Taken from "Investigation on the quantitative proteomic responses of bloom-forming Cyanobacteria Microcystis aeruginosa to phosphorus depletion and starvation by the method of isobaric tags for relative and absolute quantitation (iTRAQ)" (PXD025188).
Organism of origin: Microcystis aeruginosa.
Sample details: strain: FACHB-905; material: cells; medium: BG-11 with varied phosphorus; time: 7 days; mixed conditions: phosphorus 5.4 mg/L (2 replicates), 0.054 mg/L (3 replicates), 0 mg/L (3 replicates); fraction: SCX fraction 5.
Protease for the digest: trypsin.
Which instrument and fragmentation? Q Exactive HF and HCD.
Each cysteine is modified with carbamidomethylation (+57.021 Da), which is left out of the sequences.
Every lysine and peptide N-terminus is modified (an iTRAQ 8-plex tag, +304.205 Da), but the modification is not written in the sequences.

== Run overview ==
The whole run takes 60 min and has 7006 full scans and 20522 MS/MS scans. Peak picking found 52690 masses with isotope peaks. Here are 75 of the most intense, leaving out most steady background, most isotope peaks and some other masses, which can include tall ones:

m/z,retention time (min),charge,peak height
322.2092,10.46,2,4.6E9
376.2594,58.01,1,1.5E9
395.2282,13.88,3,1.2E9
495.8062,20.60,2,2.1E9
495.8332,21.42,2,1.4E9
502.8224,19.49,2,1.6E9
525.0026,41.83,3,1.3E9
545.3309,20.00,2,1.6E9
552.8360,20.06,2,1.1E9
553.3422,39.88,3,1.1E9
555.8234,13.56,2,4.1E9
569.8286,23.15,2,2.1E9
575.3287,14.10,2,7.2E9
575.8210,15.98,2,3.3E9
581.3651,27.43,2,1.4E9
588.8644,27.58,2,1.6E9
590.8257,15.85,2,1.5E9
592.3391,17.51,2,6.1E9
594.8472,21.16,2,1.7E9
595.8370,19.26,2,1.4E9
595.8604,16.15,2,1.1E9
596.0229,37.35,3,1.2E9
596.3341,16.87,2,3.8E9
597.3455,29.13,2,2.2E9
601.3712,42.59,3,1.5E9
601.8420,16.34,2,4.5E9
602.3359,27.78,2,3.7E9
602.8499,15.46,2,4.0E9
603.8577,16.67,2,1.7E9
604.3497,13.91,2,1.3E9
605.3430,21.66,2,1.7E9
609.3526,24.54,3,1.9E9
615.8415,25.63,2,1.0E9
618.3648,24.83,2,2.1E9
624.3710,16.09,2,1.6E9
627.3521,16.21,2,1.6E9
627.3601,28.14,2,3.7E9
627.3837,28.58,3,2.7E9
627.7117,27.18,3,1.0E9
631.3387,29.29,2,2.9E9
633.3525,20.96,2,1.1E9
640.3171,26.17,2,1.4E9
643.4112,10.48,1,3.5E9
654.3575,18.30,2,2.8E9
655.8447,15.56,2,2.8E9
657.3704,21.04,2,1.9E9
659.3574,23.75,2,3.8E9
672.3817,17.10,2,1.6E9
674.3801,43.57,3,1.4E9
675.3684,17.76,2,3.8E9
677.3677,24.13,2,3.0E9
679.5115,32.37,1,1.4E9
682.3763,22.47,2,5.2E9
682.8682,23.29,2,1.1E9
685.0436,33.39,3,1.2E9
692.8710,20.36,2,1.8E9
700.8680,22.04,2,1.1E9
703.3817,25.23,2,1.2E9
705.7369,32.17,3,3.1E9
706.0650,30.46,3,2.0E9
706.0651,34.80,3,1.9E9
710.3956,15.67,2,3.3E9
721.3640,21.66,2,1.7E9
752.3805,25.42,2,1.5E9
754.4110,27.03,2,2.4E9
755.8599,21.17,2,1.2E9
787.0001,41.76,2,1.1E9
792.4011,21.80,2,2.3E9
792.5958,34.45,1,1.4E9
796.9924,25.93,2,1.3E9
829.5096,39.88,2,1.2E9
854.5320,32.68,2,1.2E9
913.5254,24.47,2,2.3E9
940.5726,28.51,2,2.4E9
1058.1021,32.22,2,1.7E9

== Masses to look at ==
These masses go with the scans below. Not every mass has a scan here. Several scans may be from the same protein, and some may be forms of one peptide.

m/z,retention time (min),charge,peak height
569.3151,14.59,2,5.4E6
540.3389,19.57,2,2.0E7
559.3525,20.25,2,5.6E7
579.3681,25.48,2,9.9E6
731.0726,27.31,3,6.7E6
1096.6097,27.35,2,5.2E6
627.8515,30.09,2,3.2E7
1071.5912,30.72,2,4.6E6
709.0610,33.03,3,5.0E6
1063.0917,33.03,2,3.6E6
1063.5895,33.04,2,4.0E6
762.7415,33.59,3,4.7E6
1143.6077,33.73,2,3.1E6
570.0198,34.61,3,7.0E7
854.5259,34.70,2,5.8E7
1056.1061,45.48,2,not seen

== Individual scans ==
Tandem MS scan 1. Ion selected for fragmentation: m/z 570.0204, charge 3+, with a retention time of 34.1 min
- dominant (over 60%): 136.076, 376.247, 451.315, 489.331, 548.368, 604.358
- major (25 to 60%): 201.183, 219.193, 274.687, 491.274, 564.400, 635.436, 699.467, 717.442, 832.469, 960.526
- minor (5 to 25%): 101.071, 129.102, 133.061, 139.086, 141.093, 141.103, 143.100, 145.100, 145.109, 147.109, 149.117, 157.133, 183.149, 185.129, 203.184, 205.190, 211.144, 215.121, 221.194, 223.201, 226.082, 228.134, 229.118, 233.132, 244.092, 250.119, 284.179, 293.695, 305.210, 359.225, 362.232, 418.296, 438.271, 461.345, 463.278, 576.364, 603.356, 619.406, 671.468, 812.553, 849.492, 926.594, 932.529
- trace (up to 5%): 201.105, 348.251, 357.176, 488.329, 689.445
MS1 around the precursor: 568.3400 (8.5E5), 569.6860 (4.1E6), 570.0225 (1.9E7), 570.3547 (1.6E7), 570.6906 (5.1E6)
Candidate peptides:
  GELIDQIALK (99%)
Matched peaks: 101.071 -> imm Q | 305.210 -> tag ion | 357.176 -> internal IDQ | 362.232 -> b1 | 451.315 -> y1 | 463.278 -> a2 | 491.274 -> b2 | 564.400 -> y2 | 576.364 -> a3 | 604.358 -> b3 | 635.436 -> y3 | 689.445 -> a4 | 717.442 -> b4 | 832.469 -> b5 | 932.529 -> a6 | 960.526 -> b6

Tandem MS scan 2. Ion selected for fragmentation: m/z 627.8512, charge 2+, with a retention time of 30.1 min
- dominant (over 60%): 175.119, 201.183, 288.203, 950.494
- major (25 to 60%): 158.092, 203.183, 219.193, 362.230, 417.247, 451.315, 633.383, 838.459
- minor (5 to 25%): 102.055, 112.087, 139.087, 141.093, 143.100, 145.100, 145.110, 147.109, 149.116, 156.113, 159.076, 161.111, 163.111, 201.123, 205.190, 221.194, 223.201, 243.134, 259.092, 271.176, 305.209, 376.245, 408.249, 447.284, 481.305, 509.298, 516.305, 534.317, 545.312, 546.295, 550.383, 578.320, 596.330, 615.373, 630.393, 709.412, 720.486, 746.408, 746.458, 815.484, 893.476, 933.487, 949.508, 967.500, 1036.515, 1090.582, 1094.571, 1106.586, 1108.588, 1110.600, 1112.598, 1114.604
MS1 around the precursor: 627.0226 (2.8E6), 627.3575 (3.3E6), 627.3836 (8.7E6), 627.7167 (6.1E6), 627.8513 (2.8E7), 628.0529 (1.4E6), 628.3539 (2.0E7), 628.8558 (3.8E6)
Candidate peptides:
  LYQEEIR (85%)
Matched peaks: 102.055 -> imm E | 112.087 -> imm R-NH3 | 158.092 -> y1-NH3 | 175.119 -> y1 | 271.176 -> y2-NH3 | 288.203 -> y2 | 417.247 -> y3 | 546.295 -> y4 | 709.412 -> b3 | 838.459 -> b4 | 949.508 -> b5-H2O | 950.494 -> b5-NH3 | 967.500 -> b5

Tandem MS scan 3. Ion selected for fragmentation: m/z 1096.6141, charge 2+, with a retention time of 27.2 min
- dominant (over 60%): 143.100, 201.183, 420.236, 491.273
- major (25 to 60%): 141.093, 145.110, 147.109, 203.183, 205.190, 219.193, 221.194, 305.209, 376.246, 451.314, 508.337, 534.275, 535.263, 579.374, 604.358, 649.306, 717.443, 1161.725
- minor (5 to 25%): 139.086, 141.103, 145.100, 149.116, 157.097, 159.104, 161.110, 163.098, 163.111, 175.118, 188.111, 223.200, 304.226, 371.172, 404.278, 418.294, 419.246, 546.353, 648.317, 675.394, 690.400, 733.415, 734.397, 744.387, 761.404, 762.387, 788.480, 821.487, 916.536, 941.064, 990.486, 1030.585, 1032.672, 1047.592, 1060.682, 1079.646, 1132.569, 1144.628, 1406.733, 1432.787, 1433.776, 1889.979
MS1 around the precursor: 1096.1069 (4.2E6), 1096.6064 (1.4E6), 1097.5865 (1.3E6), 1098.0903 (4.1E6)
Candidate peptides:
  ADLLAQNNPELEQK at M+1 (99%)
Matched peaks: 305.209 -> tag ion | 376.246 -> b1 | 451.314 -> y1 | 491.273 -> b2 | 579.374 -> y2 | 604.358 -> b3 | 690.400 -> y3-H2O | 717.443 -> b4 | 788.480 -> b5 | 821.487 -> y4 | 916.536 -> b6 | 1030.585 -> b7 | 1047.592 -> y6 | 1144.628 -> b8

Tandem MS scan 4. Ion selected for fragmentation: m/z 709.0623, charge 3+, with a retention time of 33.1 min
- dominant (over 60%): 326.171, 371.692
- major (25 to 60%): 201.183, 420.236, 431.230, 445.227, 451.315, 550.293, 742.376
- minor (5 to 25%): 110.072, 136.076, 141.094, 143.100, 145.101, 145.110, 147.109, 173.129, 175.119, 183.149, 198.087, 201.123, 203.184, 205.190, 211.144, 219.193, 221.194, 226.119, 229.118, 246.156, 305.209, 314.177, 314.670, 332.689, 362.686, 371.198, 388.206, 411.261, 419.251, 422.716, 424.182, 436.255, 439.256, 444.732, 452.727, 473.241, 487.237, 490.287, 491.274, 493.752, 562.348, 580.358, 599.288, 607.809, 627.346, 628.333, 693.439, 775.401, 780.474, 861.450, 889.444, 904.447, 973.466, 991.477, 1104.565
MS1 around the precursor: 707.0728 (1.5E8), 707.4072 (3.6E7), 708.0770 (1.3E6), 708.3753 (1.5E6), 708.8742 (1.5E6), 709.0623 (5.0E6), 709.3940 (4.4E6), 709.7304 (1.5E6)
Candidate peptides:
  MNPQESLLQSIEK (99%)
Matched peaks: 305.209 -> tag ion | 436.255 -> b1 | 451.315 -> y1 | 550.293 -> b2 | 562.348 -> y2-H2O | 580.358 -> y2 | 693.439 -> y3 | 775.401 -> b4 | 780.474 -> y4 | 904.447 -> b5 | 973.466 -> b6-H2O | 991.477 -> b6 | 1104.565 -> b7

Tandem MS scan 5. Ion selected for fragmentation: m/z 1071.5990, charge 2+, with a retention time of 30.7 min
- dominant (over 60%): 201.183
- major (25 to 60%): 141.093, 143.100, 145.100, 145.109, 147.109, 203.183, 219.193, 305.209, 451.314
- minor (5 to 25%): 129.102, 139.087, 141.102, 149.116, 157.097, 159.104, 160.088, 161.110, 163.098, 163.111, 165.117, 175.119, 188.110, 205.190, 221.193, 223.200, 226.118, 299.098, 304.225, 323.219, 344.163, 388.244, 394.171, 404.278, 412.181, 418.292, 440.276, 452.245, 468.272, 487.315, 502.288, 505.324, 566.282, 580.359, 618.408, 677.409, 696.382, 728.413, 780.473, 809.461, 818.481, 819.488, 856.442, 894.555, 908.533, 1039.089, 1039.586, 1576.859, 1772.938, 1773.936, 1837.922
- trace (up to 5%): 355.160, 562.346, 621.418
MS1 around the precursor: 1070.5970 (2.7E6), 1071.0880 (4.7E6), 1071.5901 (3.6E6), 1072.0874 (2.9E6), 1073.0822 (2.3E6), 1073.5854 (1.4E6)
Candidate peptides:
  M[Oxidation]NPQESLLQSIEK at M+1 (65%)
  M[Oxidation]NPQ[Deamidated]ESLLQSIEK (5%)
Deamidation and a 13C precursor both add about 1 Da.
Matched peaks for the leading candidate: 305.209 -> tag ion | 451.314 -> y1 | 452.245 -> b1 | 502.288 -> b2-CH4SO | 562.346 -> y2-H2O | 566.282 -> b2 | 580.359 -> y2 | 780.473 -> y4 | 856.442 -> b5-CH4SO | 908.533 -> y5 | 1039.089 -> precursor-CH4SO++ | 1039.586 -> precursor-CH4SO++ isotope

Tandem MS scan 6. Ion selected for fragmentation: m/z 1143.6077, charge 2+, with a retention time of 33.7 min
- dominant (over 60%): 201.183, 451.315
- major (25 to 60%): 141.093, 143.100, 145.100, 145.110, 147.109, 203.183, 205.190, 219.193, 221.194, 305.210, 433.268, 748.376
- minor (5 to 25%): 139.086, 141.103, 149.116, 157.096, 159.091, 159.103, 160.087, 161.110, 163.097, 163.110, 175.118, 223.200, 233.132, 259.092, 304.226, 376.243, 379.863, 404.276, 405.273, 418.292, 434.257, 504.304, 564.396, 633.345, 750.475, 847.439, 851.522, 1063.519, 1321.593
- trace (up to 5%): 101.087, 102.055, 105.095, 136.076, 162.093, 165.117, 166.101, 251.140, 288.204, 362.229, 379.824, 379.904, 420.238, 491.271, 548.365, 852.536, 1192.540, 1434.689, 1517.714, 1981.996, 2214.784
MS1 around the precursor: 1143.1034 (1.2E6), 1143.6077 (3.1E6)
Candidate peptides:
  QAEDVSEEEITWLK at M+1 (99%)
Matched peaks: 102.055 -> imm E | 159.091 -> imm W | 305.210 -> tag ion | 405.273 -> a1 | 433.268 -> b1 | 451.315 -> y1 | 504.304 -> b2 | 564.396 -> y2 | 633.345 -> b3 | 748.376 -> b4 | 750.475 -> y3 | 847.439 -> b5 | 851.522 -> y4 | 1063.519 -> b7 | 1321.593 -> b9 | 1434.689 -> b10 | 1517.714 -> b11-H2O

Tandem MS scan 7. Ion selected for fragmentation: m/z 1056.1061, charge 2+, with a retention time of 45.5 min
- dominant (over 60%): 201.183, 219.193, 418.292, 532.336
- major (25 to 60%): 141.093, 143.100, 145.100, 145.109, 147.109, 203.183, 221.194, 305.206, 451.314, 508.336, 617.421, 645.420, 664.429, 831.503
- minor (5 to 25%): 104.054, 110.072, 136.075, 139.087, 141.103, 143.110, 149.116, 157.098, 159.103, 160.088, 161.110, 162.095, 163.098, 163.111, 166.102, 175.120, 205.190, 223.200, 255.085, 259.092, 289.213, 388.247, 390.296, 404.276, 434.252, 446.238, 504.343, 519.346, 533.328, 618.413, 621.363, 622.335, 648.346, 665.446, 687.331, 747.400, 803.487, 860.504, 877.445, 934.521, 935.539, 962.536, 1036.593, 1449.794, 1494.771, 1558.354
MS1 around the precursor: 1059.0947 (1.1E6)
Candidate peptides:
  LNIWMLTGVN[Deamidated]GVGK (98%)
Matched peaks: 104.054 -> imm M | 390.296 -> a1 | 418.292 -> b1 | 451.314 -> y1 | 504.343 -> a2 | 508.336 -> y2 | 532.336 -> b2 | 617.421 -> a3 | 645.420 -> b3 | 664.429 -> y4 | 831.503 -> b4 | 935.539 -> y7 | 962.536 -> b5 | 1036.593 -> y8

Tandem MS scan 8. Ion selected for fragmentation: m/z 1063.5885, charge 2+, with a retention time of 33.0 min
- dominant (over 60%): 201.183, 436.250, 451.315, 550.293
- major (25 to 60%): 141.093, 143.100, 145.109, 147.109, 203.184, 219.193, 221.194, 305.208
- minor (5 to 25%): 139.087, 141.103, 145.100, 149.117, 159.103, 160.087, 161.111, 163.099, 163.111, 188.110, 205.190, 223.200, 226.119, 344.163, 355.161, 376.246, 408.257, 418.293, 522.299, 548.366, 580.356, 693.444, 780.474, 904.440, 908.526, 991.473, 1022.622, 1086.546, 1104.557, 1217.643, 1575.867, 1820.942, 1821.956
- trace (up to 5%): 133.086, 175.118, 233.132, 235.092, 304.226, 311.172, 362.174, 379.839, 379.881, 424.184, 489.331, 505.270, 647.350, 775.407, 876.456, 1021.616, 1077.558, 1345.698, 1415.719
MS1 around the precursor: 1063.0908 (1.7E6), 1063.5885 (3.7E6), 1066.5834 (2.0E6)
Candidate peptides:
  MNPQESLLQSIEK at M+1 (99%)
Matched peaks: 305.208 -> tag ion | 355.161 -> internal PQE | 408.257 -> a1 | 436.250 -> b1 | 451.315 -> y1 | 522.299 -> a2 | 550.293 -> b2 | 580.356 -> y2 | 647.350 -> b3 | 693.444 -> y3 | 775.407 -> b4 | 780.474 -> y4 | 904.440 -> b5 | 908.526 -> y5 | 991.473 -> b6 | 1021.616 -> y6 | 1022.622 -> y6 isotope | 1086.546 -> b7-H2O | 1104.557 -> b7 | 1217.643 -> b8 | 1345.698 -> b9 | 1415.719 -> b10-NH3 | 1575.867 -> y11

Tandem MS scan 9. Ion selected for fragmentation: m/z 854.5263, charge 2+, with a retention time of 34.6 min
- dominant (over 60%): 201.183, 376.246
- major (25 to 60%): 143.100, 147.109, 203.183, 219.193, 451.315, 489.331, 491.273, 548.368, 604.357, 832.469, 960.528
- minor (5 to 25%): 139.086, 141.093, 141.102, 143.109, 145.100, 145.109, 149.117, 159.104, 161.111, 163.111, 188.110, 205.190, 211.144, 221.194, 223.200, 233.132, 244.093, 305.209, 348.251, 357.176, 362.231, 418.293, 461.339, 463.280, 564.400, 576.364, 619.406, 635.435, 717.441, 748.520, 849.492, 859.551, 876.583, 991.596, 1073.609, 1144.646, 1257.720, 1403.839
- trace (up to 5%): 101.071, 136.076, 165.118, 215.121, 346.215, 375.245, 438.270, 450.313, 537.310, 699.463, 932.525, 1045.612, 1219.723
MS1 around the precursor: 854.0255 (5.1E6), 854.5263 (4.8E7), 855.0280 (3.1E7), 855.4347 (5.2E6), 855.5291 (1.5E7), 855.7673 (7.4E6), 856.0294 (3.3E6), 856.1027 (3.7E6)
Same neutral mass as scan 1, at another charge and at about the same time. The peaks in common include that scan's b2, b3, b4, b5, b6, y1, y2 and y3.
Candidate peptides:
  GELIDQIALK (99%)
Matched peaks: 101.071 -> imm Q | 305.209 -> tag ion | 357.176 -> internal IDQ | 362.231 -> b1 | 451.315 -> y1 | 463.280 -> a2 | 491.273 -> b2 | 564.400 -> y2 | 576.364 -> a3 | 604.357 -> b3 | 635.435 -> y3 | 717.441 -> b4 | 748.520 -> y4 | 832.469 -> b5 | 859.551 -> y5-NH3 | 876.583 -> y5 | 932.525 -> a6 | 960.528 -> b6 | 991.596 -> y6 | 1045.612 -> a7 | 1073.609 -> b7 | 1144.646 -> b8 | 1257.720 -> b9

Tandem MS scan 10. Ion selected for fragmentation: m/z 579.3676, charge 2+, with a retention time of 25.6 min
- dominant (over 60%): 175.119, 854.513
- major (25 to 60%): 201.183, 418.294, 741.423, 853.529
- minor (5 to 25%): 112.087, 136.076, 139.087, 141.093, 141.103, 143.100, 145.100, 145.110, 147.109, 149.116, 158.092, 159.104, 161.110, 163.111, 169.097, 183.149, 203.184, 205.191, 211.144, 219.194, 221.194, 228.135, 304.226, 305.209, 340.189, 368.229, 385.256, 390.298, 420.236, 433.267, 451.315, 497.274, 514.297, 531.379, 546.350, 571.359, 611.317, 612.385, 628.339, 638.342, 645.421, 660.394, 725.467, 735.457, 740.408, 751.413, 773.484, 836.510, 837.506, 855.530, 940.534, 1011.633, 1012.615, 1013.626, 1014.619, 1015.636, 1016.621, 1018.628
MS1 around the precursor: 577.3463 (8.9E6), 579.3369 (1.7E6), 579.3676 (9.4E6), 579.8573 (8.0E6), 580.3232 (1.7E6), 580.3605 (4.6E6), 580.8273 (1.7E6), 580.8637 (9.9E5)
Candidate peptides:
  QLNLPIR (98%)
Matched peaks: 112.087 -> imm R-NH3 | 158.092 -> y1-NH3 | 175.119 -> y1 | 368.229 -> y3-NH3 | 385.256 -> y3 | 433.267 -> b1 | 546.350 -> b2 | 612.385 -> y5 | 660.394 -> b3 | 725.467 -> y6 | 773.484 -> b4

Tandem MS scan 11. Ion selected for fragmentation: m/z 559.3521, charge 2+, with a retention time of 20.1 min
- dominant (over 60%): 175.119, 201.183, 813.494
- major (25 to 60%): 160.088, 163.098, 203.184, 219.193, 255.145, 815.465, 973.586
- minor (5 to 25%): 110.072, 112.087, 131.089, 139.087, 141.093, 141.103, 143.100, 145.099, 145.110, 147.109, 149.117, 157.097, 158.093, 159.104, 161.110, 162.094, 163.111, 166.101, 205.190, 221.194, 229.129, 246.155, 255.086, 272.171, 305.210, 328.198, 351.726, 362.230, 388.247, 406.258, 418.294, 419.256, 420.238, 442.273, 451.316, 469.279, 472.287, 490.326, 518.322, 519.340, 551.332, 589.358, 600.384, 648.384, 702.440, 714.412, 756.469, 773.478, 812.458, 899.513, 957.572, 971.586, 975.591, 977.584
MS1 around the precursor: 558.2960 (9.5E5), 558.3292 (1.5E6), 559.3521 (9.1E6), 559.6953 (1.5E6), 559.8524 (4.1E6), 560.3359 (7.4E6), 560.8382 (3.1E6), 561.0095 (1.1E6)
Candidate peptides:
  GGVALAVAR (99%)
Matched peaks: 112.087 -> imm R-NH3 | 158.093 -> y1-NH3 | 175.119 -> y1 | 229.129 -> y2-NH3 | 246.155 -> y2 | 305.210 -> tag ion | 328.198 -> y3-NH3 | 362.230 -> b1 | 419.256 -> b2 | 490.326 -> a3 | 518.322 -> b3 | 589.358 -> b4 | 600.384 -> y6 | 702.440 -> b5 | 756.469 -> y8 | 773.478 -> b6

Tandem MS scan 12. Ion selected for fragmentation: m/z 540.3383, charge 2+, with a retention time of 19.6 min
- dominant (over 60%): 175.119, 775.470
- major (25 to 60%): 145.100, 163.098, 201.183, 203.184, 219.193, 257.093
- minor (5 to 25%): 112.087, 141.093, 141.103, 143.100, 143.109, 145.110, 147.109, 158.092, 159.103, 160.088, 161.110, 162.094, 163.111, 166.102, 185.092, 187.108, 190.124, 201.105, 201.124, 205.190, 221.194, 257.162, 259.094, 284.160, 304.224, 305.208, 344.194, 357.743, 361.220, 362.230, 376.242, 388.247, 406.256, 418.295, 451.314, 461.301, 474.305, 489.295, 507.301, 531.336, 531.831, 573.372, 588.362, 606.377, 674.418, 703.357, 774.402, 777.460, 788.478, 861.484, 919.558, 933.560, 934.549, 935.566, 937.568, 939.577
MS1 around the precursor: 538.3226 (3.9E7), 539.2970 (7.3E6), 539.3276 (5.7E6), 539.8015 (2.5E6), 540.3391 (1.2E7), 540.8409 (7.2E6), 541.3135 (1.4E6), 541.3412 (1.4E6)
Candidate peptides:
  TTVISVR (99%)
Matched peaks: 112.087 -> imm R-NH3 | 158.092 -> y1-NH3 | 175.119 -> y1 | 257.162 -> y2-NH3 | 344.194 -> y3-NH3 | 361.220 -> y3 | 406.256 -> b1 | 474.305 -> y4 | 489.295 -> b2-H2O | 531.336 -> precursor-H2O++ | 531.831 -> precursor-NH3++ | 573.372 -> y5 | 588.362 -> b3-H2O | 606.377 -> b3 | 674.418 -> y6 | 788.478 -> b5-H2O

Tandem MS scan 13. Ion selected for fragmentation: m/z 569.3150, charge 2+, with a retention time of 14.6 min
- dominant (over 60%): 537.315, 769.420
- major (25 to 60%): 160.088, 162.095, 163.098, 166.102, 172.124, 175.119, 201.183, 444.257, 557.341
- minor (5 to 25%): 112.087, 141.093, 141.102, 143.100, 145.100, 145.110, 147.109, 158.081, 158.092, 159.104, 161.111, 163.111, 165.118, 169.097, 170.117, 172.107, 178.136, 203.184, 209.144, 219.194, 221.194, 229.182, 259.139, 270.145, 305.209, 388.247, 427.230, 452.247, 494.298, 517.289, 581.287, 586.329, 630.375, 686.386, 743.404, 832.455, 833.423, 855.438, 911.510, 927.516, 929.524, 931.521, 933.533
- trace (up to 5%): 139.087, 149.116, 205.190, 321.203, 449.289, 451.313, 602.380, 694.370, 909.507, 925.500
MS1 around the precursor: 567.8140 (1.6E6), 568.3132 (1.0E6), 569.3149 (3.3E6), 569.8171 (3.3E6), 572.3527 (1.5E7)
Candidate peptides:
  M[Oxidation]EIPATR (99%)
Matched peaks: 112.087 -> imm R-NH3 | 158.092 -> y1-NH3 | 175.119 -> y1 | 259.139 -> y2-NH3 | 427.230 -> y4-NH3 | 444.257 -> y4 | 452.247 -> b1 | 517.289 -> b2-CH4SO | 537.315 -> precursor-CH4SO++ | 557.341 -> y5 | 581.287 -> b2 | 630.375 -> b3-CH4SO | 686.386 -> y6 | 694.370 -> b3

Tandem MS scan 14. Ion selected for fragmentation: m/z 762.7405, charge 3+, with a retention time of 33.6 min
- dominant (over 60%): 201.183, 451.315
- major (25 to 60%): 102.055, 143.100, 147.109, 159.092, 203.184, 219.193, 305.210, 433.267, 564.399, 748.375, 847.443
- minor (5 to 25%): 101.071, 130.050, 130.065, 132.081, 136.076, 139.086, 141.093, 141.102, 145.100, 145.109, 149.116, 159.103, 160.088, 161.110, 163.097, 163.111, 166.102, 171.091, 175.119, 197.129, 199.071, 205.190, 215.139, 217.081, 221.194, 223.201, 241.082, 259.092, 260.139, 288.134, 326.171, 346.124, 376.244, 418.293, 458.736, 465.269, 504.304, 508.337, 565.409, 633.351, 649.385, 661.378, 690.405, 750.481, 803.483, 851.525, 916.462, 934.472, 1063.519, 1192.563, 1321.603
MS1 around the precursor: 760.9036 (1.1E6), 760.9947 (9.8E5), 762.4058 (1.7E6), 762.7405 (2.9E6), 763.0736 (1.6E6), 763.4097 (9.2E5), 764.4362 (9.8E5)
Candidate peptides:
  QAEDVSEEEITWLK at M+1 (99%)
Matched peaks: 101.071 -> imm Q | 102.055 -> imm E | 159.092 -> imm W | 305.210 -> tag ion | 346.124 -> internal SEE | 433.267 -> b1 | 451.315 -> y1 | 504.304 -> b2 | 564.399 -> y2 | 633.351 -> b3 | 748.375 -> b4 | 750.481 -> y3 | 847.443 -> b5 | 851.525 -> y4 | 916.462 -> b6-H2O | 934.472 -> b6 | 1063.519 -> b7 | 1192.563 -> b8 | 1321.603 -> b9

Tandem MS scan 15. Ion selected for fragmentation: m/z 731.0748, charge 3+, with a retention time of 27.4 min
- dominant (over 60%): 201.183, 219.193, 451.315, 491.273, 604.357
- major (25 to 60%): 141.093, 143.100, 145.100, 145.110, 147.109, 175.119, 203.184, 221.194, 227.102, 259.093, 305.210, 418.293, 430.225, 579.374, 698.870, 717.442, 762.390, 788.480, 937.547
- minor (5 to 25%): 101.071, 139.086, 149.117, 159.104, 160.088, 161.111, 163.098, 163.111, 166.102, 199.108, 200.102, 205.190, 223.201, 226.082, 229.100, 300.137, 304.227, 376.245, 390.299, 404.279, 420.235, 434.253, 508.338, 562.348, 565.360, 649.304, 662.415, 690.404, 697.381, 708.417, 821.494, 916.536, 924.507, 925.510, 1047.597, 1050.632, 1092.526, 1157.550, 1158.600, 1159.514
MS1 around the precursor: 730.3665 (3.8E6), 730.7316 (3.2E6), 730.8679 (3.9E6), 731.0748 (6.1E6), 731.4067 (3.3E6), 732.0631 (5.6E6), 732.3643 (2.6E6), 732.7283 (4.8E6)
Candidate peptides:
  ADLLAQNNPELEQK (99%)
Matched peaks: 101.071 -> imm Q | 305.210 -> tag ion | 376.245 -> b1 | 451.315 -> y1 | 491.273 -> b2 | 562.348 -> y2-NH3 | 579.374 -> y2 | 604.357 -> b3 | 690.404 -> y3-H2O | 708.417 -> y3 | 717.442 -> b4 | 788.480 -> b5 | 821.494 -> y4 | 916.536 -> b6 | 1047.597 -> y6

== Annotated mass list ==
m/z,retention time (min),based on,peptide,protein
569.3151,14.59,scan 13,M[Oxidation]EIPATR,DNA binding protein HU (B0JR66)
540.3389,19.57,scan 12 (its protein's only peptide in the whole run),TTVISVR,rimP (rests on one peptide)
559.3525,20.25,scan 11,GGVALAVAR,ftsY
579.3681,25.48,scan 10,QLNLPIR,ftsY
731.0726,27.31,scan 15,ADLLAQNNPELEQK,Uncharacterized protein (B0JW87)
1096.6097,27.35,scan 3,ADLLAQNNPELEQK at M+1,Uncharacterized protein (B0JW87)
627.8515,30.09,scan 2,LYQEEIR,-
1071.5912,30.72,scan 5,M[Oxidation]NPQESLLQSIEK at M+1 (uncertain),"Uncharacterized protein (B0JW87), if the peptide is right"
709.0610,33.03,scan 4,MNPQESLLQSIEK,Uncharacterized protein (B0JW87)
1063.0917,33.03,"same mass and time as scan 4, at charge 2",MNPQESLLQSIEK,Uncharacterized protein (B0JW87)
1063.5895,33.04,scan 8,MNPQESLLQSIEK at M+1,Uncharacterized protein (B0JW87)
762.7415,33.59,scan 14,QAEDVSEEEITWLK at M+1,ftsY
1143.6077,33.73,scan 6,QAEDVSEEEITWLK at M+1,ftsY
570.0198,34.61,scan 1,GELIDQIALK,DNA binding protein HU (B0JR66)
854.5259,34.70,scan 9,GELIDQIALK,DNA binding protein HU (B0JR66)
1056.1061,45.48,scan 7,LNIWMLTGVN[Deamidated]GVGK,ftsY

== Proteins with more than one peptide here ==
- Scans 1, 9 and 13: 2 peptides of DNA binding protein HU (MAE_41130, B0JR66). These scans cover residues 4-13 and 69-75 of its 94 residues.
- Scans 3, 4, 8 and 15: 2 peptides of Uncharacterized protein (MAE_17450, B0JW87). These scans cover residues 1-13 and 371-384 of its 434 residues. Scan 5 may belong here too.
- Scans 6, 7, 10, 11 and 14: 4 peptides of Signal recognition particle receptor FtsY (ftsY, B0JNC6). These scans cover residues 134-147, 247-260 and 409-424 of its 451 residues.